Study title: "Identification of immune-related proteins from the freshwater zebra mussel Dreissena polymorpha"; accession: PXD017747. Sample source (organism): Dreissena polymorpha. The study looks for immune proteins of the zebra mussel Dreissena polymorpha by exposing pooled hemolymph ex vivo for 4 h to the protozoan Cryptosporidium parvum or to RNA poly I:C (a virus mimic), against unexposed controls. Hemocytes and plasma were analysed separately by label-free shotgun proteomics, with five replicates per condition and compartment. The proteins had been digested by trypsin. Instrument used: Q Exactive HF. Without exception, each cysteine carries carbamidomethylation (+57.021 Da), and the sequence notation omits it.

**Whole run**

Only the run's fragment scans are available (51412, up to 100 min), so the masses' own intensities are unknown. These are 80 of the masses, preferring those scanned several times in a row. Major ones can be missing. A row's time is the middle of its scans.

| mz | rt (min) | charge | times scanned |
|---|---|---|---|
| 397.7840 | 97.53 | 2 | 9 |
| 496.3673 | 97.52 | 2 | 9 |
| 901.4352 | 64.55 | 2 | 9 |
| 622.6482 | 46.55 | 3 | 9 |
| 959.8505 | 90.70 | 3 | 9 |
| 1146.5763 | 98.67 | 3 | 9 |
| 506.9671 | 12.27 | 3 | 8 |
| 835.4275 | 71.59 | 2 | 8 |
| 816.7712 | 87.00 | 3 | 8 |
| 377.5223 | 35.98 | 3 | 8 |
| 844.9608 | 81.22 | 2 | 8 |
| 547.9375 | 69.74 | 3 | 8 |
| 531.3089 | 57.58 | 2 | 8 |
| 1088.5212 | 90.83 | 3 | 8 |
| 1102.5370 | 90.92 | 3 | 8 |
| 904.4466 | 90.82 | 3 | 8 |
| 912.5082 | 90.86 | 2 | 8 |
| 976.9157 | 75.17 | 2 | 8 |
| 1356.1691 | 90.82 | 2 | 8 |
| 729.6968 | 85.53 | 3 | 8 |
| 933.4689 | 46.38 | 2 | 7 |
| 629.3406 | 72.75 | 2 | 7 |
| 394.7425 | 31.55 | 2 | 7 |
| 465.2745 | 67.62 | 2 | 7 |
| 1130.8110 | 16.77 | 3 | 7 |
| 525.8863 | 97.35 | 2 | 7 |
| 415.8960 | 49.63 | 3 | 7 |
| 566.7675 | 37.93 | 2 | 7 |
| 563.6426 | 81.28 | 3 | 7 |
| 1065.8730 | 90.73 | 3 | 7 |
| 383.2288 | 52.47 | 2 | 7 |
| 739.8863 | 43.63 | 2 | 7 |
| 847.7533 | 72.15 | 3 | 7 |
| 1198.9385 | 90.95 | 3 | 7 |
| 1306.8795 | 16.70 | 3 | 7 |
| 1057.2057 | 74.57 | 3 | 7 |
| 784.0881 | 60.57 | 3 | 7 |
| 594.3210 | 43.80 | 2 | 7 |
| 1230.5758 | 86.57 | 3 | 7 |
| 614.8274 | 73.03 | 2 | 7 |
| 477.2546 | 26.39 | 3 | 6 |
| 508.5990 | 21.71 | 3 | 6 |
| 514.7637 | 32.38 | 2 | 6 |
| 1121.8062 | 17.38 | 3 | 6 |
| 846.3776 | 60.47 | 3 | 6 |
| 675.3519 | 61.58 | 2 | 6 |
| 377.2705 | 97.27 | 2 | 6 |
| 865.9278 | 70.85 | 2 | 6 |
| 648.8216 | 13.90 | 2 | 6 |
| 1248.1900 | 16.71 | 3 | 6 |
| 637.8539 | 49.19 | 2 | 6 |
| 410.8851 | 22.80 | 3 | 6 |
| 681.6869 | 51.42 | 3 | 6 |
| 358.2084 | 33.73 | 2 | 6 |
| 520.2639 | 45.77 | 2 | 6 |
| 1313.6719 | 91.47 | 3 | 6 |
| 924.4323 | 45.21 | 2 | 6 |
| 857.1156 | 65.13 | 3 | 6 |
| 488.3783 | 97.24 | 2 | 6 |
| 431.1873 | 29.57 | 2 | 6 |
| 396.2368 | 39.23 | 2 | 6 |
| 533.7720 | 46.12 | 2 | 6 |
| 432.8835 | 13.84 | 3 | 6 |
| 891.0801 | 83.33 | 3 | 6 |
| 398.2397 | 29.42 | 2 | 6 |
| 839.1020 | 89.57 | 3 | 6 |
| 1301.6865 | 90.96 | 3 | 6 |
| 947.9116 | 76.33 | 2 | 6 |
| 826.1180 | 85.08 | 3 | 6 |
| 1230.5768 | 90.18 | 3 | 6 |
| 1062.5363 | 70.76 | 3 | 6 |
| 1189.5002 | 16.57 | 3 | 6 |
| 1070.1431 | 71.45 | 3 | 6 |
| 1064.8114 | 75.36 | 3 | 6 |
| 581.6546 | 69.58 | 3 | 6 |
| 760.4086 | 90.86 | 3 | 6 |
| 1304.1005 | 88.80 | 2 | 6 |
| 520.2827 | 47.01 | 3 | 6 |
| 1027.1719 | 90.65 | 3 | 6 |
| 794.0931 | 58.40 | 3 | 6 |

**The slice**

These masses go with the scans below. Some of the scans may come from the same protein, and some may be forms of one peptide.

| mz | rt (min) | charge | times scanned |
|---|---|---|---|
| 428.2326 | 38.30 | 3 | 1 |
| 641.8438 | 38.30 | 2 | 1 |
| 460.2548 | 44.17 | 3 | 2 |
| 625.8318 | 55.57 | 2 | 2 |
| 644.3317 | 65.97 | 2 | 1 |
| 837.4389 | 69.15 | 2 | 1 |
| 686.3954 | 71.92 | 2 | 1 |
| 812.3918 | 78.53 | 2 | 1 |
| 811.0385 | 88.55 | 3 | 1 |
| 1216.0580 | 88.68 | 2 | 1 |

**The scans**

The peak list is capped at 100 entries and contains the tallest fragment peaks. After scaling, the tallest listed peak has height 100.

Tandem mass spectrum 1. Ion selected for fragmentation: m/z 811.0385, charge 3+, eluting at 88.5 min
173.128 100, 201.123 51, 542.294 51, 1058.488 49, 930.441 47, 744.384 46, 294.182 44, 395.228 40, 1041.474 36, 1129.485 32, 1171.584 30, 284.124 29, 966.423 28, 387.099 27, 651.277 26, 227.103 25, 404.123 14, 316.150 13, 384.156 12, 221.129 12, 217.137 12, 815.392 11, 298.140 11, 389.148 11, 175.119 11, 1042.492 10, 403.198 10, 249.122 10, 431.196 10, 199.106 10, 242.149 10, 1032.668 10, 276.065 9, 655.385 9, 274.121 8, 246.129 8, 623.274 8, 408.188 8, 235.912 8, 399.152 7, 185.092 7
Interpretation: SLDPEGFGYYMIQDCIFTFK, 99%
Peak labels: 173.128 -> a2; 201.123 -> b2; 542.294 -> y4; 930.441 -> y7; 294.182 -> y2; 395.228 -> y3; 1041.474 -> y8-NH3; 1129.485 -> b10; 1171.584 -> y9; 284.124 -> PEG internal; 966.423 -> b9; 651.277 -> PEGFGY internal; 227.103 -> PE internal; 404.123 -> QDC internal; 316.150 -> b3; 384.156 -> GYY internal; 221.129 -> FT-CO internal; 298.140 -> b3-H2O; 389.148 -> DCI internal; 249.122 -> FT internal; 431.196 -> PEGF internal; 199.106 -> PE-CO internal; 242.149 -> IQ internal; 276.065 -> DC internal; 655.385 -> y5; 274.121 -> CI internal; 246.129 -> CI-CO internal; 399.152 -> DPEG internal

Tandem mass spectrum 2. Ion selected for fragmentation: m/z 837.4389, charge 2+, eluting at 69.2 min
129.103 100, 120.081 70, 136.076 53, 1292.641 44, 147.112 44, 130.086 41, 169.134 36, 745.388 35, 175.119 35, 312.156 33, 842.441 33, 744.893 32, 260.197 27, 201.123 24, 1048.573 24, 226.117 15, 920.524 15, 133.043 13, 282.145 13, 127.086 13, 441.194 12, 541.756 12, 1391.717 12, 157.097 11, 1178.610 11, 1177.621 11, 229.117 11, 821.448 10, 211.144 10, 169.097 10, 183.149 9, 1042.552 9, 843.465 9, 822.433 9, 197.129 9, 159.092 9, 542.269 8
Interpretation: no confident match

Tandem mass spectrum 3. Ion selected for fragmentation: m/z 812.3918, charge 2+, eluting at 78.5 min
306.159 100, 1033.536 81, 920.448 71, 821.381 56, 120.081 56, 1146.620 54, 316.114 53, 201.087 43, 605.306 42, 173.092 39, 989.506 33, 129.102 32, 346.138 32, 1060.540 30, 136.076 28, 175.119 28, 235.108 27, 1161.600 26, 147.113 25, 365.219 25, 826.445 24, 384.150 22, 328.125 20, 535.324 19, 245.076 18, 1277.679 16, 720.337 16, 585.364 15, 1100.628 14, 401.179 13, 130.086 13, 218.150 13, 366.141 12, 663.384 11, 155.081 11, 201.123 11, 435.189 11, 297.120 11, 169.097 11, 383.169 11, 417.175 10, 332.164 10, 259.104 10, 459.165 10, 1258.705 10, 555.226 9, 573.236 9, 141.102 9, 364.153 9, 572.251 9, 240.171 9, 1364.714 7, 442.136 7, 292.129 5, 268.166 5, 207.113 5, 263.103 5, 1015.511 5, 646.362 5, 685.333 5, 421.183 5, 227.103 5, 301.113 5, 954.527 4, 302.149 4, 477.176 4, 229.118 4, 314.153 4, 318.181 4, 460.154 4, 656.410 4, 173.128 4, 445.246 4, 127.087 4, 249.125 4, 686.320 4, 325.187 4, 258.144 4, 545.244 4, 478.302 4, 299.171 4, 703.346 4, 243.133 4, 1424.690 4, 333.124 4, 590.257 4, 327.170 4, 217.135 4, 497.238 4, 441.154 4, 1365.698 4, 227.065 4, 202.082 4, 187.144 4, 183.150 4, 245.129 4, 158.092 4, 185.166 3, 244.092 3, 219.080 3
Interpretation: AEDFTAYYQGLFAK, 99%
Peak labels: 120.081 -> F immonium; 316.114 -> b3; 201.087 -> b2; 173.092 -> a2; 989.506 -> y8; 129.102 -> y1-H2O; 346.138 -> DFT-H2O internal; 1060.540 -> y9; 136.076 -> Y immonium; 1161.600 -> y10; 147.113 -> y1; 365.219 -> y3; 826.445 -> y7; 535.324 -> y5; 130.086 -> y1-NH3; 218.150 -> y2; 663.384 -> y6; 201.123 -> y2-NH3; 435.189 -> DFTA internal; 364.153 -> DFT internal; 646.362 -> y6-NH3; 318.181 -> GLF internal; 478.302 -> y4; 299.171 -> QGL internal; 703.346 -> y12-H2O++

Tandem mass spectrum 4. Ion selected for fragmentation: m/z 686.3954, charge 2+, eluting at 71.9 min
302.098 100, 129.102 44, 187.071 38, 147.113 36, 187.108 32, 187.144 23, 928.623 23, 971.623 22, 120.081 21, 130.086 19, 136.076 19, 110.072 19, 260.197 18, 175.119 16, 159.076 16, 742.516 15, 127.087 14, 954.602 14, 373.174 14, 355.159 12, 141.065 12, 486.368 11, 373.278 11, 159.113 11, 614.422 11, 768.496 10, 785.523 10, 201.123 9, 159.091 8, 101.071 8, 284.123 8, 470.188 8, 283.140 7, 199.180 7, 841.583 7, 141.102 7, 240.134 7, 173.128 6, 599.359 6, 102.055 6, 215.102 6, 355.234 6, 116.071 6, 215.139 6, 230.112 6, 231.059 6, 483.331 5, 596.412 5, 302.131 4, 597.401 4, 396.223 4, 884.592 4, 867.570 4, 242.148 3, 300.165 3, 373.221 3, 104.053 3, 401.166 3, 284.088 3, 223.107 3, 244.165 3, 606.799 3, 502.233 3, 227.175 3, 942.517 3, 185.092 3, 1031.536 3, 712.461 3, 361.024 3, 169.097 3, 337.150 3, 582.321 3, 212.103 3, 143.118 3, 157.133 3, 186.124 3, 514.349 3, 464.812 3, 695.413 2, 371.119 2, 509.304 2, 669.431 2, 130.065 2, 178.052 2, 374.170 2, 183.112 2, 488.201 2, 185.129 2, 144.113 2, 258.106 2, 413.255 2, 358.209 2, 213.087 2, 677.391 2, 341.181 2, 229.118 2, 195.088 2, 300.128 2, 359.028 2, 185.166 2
Interpretation: ADDVSVK[+43.0058]QLLIK, 90%
Peak labels: 302.098 -> b3; 129.102 -> y1-H2O; 187.071 -> b2; 147.113 -> y1; 971.623 -> y8; 130.086 -> y1-NH3; 260.197 -> y2; 159.076 -> a2; 954.602 -> y8-NH3; 373.174 -> a4; 486.368 -> y4; 373.278 -> y3; 614.422 -> y5; 768.496 -> y6-NH3; 785.523 -> y6; 101.071 -> Q immonium; 470.188 -> b5-H2O; 355.234 -> QLL internal; 597.401 -> y5-NH3; 884.592 -> y7; 867.570 -> y7-NH3; 401.166 -> b4; 284.088 -> b3-H2O; 488.201 -> b5; 358.209 -> SVK[+43.0058] internal; 677.391 -> prec-H2O++

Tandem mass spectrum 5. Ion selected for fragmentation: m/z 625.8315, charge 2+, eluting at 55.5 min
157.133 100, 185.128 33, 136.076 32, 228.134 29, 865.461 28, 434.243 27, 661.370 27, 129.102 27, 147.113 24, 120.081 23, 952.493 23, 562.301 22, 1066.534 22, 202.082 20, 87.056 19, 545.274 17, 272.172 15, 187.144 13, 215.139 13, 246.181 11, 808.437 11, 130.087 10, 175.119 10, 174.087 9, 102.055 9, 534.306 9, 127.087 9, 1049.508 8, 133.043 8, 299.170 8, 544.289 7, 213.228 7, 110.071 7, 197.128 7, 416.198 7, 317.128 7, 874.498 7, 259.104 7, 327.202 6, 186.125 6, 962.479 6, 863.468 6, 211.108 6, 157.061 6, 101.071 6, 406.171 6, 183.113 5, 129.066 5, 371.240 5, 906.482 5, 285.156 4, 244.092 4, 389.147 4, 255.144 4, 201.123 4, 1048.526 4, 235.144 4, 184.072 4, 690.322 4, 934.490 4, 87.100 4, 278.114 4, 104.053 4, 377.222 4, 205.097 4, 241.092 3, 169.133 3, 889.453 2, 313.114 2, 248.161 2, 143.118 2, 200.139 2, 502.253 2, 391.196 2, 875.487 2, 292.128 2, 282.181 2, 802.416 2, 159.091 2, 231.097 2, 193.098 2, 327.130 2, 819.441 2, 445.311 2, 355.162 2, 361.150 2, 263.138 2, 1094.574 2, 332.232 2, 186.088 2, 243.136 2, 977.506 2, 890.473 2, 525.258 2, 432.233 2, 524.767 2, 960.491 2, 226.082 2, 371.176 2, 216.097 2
Interpretation: ALNSGFVQGMVK, 99%
Peak labels: 157.133 -> a2; 185.128 -> b2; 228.134 -> LN internal; 865.461 -> y8; 434.243 -> y4; 661.370 -> y6; 129.102 -> y1-H2O; 147.113 -> y1; 120.081 -> F immonium; 952.493 -> y9; 562.301 -> y5; 1066.534 -> y10; 202.082 -> NS internal; 87.056 -> N immonium; 545.274 -> y5-NH3; 246.181 -> y2; 808.437 -> y7; 130.087 -> y1-NH3; 174.087 -> NS-CO internal; 1049.508 -> y10-NH3; 299.170 -> b3; 416.198 -> VQGM internal; 317.128 -> QGM internal; 259.104 -> NSG internal; 101.071 -> Q immonium; 406.171 -> NSGF internal; 285.156 -> VQG internal; 1048.526 -> y10-H2O; 184.072 -> NS-H2O internal; 104.053 -> M immonium; 377.222 -> y3; 205.097 -> GF internal; 241.092 -> NSG-H2O internal; 200.139 -> LN-CO internal; 391.196 -> SGFV internal; 292.128 -> SGF internal; 186.088 -> QG internal; 525.258 -> y10-NH3++; 524.767 -> y10-H2O++

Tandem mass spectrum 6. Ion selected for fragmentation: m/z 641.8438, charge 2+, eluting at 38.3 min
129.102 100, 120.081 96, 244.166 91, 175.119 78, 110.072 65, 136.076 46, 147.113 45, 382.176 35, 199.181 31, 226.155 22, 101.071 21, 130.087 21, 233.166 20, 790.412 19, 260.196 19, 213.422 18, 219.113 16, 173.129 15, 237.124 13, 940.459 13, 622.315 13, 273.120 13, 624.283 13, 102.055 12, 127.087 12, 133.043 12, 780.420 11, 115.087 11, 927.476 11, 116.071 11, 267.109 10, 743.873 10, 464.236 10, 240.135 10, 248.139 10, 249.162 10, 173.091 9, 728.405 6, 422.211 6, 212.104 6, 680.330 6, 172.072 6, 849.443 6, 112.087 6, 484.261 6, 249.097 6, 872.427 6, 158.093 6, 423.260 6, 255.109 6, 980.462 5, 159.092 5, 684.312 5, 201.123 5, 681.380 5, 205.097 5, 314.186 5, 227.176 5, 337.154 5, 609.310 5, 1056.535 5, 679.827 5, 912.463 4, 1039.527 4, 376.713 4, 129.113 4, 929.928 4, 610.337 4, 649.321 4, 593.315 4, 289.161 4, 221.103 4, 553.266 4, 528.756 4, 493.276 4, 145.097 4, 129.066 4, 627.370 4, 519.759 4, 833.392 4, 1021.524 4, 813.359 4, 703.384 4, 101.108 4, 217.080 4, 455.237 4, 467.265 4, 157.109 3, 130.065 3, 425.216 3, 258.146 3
Interpretation: LLEHSSLCVPK, 99%
Peak labels: 129.102 -> y1-H2O; 244.166 -> y2; 110.072 -> H immonium; 147.113 -> y1; 199.181 -> a2; 226.155 -> y2-H2O; 130.087 -> y1-NH3; 790.412 -> y7; 940.459 -> b8; 102.055 -> E immonium; 133.043 -> C(cam) immonium; 780.420 -> b7; 927.476 -> y8; 464.236 -> y8++; 227.176 -> b2; 1056.535 -> y9; 912.463 -> a8; 1039.527 -> b9; 649.321 -> b6-H2O; 528.756 -> y9++; 493.276 -> b4; 519.759 -> y9-H2O++; 1021.524 -> b9-H2O; 703.384 -> y6; 101.108 -> K immonium; 455.237 -> y8-H2O++; 425.216 -> HSSL internal

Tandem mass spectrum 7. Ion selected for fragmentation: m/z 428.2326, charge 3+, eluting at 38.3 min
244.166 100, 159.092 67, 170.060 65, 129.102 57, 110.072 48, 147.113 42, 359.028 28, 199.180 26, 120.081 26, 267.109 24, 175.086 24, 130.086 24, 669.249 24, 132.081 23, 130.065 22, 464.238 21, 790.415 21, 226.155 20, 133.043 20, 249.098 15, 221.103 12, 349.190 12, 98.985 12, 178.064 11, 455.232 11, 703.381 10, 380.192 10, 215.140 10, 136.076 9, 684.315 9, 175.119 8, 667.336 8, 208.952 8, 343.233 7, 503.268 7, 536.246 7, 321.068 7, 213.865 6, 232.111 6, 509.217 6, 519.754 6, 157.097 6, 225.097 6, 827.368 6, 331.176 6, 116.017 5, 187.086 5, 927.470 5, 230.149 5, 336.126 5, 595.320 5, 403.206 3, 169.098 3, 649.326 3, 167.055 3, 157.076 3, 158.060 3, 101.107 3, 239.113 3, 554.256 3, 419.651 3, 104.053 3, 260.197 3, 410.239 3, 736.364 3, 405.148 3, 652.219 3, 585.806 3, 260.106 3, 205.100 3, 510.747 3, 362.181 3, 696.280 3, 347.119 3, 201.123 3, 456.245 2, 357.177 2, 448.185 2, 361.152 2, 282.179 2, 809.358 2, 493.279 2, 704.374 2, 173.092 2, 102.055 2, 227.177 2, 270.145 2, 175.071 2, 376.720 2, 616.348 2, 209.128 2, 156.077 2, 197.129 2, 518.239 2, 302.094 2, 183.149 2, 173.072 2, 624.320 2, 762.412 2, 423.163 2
Same neutral mass as scan 6, in a different charge state and at about the same time. Shared peaks include scan 6's b2, b4, y1, y2, y6, y7, y8 and y8++.
Interpretation: LLEHSSLCVPK, 99%
Peak labels: 244.166 -> y2; 129.102 -> y1-H2O; 110.072 -> H immonium; 147.113 -> y1; 199.180 -> a2; 130.086 -> y1-NH3; 464.238 -> y8++; 790.415 -> y7; 226.155 -> y2-H2O; 133.043 -> C(cam) immonium; 455.232 -> y8-H2O++; 703.381 -> y6; 380.192 -> LEH internal; 667.336 -> b6; 343.233 -> y3; 503.268 -> y4; 519.754 -> y9-H2O++; 927.470 -> y8; 649.326 -> b6-H2O; 101.107 -> K immonium; 362.181 -> LEH-H2O internal; 448.185 -> SSLC internal; 361.152 -> SLC internal; 493.279 -> b4; 102.055 -> E immonium; 227.177 -> b2; 616.348 -> y5; 762.412 -> b7-H2O

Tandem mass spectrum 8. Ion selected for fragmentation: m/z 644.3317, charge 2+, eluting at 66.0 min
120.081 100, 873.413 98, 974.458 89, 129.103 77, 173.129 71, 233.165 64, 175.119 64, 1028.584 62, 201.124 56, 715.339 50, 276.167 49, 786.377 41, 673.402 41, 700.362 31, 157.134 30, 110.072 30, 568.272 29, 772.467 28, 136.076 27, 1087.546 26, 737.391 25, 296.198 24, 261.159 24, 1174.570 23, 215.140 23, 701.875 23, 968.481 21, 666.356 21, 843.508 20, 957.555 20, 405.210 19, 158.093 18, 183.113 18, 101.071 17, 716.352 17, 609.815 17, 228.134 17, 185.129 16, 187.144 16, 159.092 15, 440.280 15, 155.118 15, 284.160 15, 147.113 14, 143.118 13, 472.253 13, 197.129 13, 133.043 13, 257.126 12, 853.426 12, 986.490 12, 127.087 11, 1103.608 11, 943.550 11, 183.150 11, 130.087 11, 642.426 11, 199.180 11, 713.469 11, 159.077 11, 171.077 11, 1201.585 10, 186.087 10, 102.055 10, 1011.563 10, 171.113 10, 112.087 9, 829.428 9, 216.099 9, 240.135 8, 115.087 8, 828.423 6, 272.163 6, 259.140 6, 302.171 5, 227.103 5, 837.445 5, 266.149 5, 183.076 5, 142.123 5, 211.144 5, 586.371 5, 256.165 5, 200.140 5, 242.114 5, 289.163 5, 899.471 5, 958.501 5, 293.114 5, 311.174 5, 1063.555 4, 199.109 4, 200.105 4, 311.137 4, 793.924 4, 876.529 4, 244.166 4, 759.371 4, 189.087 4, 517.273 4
Interpretation: LSLTSAFYETR, 99%
Peak labels: 120.081 -> F immonium; 873.413 -> y7; 974.458 -> y8; 173.129 -> a2; 175.119 -> y1; 201.124 -> b2; 715.339 -> y5; 276.167 -> y2; 786.377 -> y6; 568.272 -> y4; 136.076 -> Y immonium; 1087.546 -> y9; 296.198 -> b3-H2O; 1174.570 -> y10; 215.140 -> LT internal; 405.210 -> y3; 158.093 -> y1-NH3; 183.113 -> b2-H2O; 187.144 -> LT-CO internal; 284.160 -> SLT-H2O internal; 197.129 -> LT-H2O internal; 159.077 -> SA internal; 171.077 -> TS-H2O internal; 102.055 -> E immonium; 112.087 -> R-NH3 immonium; 259.140 -> y2-NH3; 302.171 -> SLT internal; 293.114 -> YE internal; 311.137 -> FY internal; 189.087 -> TS internal

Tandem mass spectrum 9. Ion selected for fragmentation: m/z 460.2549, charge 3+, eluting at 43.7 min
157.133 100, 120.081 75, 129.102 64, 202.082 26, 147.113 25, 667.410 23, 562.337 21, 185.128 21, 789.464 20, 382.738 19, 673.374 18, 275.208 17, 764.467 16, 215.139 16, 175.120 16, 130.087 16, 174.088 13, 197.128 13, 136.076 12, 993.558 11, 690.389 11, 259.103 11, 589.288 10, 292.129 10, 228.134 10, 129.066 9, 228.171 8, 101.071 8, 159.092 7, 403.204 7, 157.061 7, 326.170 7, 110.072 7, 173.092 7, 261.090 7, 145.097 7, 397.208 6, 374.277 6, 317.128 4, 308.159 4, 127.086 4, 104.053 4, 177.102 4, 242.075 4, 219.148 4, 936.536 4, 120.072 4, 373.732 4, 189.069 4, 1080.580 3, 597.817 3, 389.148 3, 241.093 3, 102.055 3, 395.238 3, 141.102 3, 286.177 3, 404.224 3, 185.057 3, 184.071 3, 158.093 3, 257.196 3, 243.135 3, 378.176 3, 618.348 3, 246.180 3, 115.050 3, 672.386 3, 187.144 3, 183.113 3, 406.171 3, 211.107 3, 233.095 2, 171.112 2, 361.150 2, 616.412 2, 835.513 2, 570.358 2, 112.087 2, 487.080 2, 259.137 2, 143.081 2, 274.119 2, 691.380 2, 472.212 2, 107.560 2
Compared with scan 5, the neutral mass is about 128.09 Da heavier. Recurring here: that scan's b2 and y1. Moved by the same mass: scan 5's y2 to 374.277 (y3 here), y4 to 562.337 (y5 here), y5 to 690.389 (y6 here), y6 to 789.464 (y7 here), y7 to 936.536 (y8 here).
Interpretation: ALNSGFVQGMVKK, 99%
Peak labels: 157.133 -> a2; 120.081 -> F immonium; 129.102 -> y1-H2O; 202.082 -> NS internal; 147.113 -> y1; 562.337 -> y5; 185.128 -> b2; 789.464 -> y7; 673.374 -> y6-NH3; 275.208 -> y2; 130.087 -> y1-NH3; 174.088 -> NS-CO internal; 993.558 -> y9; 690.389 -> y6; 259.103 -> NSG internal; 292.129 -> SGF internal; 228.134 -> LN internal; 228.171 -> VK internal; 101.071 -> Q immonium; 374.277 -> y3; 317.128 -> QGM internal; 104.053 -> M immonium; 936.536 -> y8; 189.069 -> GM internal; 1080.580 -> y10; 597.817 -> y11++; 241.093 -> NSG-H2O internal; 395.238 -> y7++; 184.071 -> NS-H2O internal; 257.196 -> y2-H2O; 406.171 -> NSGF internal; 274.119 -> SGF-H2O internal

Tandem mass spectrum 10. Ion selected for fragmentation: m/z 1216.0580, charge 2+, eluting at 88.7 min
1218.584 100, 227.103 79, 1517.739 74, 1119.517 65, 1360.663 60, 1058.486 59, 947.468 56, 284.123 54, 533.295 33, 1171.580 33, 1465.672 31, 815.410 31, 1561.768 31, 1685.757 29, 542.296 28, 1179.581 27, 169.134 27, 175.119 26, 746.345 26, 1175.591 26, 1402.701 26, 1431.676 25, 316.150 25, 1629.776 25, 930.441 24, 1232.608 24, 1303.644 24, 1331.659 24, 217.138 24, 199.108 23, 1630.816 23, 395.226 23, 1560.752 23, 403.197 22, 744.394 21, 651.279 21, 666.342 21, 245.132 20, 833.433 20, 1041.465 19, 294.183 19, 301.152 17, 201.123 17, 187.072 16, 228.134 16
The same neutral mass as scan 1, in a different charge state and at about the same time. The peaks in common include scan 1's b2, b3, y2, y3, y4, y7 and y9.
Interpretation: SLDPEGFGYYMIQDCIFTFK, 99%
Peak labels: 1058.486 -> y8; 284.123 -> PEG internal; 1171.580 -> y9; 1465.672 -> y11; 815.410 -> y6; 1685.757 -> y13; 542.296 -> y4; 746.345 -> b7; 316.150 -> b3; 930.441 -> y7; 395.226 -> y3; 651.279 -> PEGFGY internal; 1041.465 -> y8-NH3; 294.183 -> y2; 201.123 -> b2

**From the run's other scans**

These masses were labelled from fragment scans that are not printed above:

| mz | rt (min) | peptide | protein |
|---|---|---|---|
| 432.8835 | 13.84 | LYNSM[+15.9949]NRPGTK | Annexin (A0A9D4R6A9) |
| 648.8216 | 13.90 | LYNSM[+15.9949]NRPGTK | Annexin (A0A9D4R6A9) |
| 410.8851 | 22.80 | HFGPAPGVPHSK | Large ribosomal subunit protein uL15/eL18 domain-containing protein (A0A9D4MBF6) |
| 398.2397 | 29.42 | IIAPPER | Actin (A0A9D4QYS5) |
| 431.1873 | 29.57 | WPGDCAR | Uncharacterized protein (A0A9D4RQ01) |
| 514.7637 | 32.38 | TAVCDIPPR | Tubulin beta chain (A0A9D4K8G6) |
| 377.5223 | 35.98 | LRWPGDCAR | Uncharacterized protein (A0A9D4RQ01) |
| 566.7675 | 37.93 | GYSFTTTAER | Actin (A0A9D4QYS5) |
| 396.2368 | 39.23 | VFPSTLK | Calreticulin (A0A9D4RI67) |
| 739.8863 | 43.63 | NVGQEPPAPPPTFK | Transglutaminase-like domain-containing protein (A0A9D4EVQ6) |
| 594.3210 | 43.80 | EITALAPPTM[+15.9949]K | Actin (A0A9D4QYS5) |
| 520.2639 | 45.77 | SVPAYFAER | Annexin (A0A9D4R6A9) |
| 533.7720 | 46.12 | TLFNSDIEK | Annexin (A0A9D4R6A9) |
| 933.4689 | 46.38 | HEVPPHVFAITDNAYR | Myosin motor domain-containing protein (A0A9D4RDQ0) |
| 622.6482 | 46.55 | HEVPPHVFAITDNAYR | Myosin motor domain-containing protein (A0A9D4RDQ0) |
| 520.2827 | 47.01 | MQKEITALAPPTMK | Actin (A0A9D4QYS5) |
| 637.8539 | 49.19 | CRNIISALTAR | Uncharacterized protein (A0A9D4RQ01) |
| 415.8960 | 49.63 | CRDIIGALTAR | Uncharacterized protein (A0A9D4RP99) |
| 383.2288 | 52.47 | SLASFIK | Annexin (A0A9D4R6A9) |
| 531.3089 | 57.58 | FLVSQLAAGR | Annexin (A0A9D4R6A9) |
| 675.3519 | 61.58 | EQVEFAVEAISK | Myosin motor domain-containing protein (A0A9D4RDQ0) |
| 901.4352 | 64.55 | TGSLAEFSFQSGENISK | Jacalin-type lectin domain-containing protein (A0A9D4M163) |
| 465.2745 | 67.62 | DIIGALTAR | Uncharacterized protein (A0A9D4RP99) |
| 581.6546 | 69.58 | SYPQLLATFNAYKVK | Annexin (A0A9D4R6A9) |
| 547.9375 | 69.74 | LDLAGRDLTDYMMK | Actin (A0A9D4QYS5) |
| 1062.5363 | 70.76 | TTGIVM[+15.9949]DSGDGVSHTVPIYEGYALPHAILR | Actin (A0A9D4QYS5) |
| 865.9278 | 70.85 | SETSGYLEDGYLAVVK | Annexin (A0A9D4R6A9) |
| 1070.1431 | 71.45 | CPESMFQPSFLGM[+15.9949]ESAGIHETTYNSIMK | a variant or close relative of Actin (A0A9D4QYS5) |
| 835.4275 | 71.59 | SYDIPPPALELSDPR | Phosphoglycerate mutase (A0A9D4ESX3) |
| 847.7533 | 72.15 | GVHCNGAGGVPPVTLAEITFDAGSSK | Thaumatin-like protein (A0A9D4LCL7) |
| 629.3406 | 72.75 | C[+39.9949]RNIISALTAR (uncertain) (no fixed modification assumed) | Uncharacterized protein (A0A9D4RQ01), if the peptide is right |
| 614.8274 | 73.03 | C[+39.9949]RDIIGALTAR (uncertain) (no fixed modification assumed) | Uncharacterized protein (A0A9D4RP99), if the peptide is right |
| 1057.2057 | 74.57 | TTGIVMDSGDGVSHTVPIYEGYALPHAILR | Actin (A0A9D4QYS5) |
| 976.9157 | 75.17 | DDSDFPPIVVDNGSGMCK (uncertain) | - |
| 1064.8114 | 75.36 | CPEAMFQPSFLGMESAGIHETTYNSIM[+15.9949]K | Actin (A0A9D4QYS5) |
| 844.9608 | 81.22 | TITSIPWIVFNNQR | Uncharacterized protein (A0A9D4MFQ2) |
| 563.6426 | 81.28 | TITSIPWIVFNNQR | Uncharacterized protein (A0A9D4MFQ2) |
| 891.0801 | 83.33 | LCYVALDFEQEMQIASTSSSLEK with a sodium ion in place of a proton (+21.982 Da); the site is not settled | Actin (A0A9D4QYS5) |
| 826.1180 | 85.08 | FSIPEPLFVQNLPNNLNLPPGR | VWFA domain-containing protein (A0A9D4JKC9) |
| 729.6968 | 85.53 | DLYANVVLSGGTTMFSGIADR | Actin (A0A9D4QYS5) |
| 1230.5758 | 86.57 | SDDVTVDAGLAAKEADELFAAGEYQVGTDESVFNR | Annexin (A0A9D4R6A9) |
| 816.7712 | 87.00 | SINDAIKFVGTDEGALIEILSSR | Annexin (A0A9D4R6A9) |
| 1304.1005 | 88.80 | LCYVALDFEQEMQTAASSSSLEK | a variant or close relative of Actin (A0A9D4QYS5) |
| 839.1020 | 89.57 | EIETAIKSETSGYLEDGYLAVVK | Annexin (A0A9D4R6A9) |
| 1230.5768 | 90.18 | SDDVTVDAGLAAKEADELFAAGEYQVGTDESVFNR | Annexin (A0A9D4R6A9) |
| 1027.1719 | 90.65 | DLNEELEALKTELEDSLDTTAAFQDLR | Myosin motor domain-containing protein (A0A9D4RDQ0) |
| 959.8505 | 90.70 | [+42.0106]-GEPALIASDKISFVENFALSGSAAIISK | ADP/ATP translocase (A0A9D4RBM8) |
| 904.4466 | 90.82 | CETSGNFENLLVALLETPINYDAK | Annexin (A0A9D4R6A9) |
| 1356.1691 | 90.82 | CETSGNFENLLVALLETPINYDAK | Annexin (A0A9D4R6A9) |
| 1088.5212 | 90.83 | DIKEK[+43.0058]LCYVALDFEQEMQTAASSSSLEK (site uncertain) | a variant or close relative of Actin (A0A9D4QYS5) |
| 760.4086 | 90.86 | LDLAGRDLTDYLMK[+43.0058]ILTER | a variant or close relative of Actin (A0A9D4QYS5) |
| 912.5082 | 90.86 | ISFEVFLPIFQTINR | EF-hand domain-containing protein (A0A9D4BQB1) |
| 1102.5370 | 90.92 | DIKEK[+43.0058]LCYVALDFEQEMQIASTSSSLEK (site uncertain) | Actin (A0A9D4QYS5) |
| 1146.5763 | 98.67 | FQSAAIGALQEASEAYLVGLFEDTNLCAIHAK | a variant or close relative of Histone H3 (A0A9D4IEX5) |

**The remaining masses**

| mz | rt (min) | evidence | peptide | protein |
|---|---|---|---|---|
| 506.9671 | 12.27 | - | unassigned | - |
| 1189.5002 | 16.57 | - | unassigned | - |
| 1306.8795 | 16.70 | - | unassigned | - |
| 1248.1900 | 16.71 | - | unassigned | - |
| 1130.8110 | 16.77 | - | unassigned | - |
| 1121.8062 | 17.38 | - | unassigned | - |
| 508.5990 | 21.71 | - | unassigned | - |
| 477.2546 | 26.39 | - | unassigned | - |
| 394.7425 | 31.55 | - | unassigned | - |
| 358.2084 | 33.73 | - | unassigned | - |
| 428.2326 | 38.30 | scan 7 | LLEHSSLCVPK | NAD-dependent epimerase/dehydratase domain-containing protein (A0A9D4MLH6) |
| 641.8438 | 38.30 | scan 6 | LLEHSSLCVPK | NAD-dependent epimerase/dehydratase domain-containing protein (A0A9D4MLH6) |
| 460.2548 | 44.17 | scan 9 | ALNSGFVQGMVKK | Thiaminase-2/PQQC domain-containing protein (A0A9D4GTD5) |
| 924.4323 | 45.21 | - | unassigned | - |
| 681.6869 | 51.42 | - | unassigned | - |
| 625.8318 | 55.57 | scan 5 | ALNSGFVQGMVK | Thiaminase-2/PQQC domain-containing protein (A0A9D4GTD5) |
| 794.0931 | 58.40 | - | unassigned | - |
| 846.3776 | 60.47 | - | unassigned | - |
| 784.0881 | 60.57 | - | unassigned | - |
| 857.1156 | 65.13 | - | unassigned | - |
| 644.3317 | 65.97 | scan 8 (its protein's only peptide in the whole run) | LSLTSAFYETR | Laminin G domain-containing protein (A0A9D4CIK3) (rests on one peptide) |
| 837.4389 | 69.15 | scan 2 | unassigned | - |
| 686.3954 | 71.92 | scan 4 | ADDVSVK[+43.0058]QLLIK | Thiaminase-2/PQQC domain-containing protein (A0A9D4GTD5) |
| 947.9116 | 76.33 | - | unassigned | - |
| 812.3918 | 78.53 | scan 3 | AEDFTAYYQGLFAK | Thiaminase-2/PQQC domain-containing protein (A0A9D4GTD5) |
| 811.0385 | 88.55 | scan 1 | SLDPEGFGYYMIQDCIFTFK | Thiaminase-2/PQQC domain-containing protein (A0A9D4GTD5) |
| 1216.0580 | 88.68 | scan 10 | SLDPEGFGYYMIQDCIFTFK | Thiaminase-2/PQQC domain-containing protein (A0A9D4GTD5) |
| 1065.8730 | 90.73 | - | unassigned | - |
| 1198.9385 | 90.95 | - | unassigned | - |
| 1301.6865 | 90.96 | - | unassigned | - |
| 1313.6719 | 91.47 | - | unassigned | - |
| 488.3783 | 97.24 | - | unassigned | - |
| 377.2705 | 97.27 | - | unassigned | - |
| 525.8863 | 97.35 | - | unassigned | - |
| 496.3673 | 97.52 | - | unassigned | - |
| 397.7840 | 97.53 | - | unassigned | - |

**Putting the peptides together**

- Scans 1, 3, 4, 5, 9 and 10: 5 peptides of Thiaminase-2/PQQC domain-containing protein (DPMN_125119, A0A9D4GTD5). These scans cover residues 52-84, 96-107 and 109-122 of its 216 residues.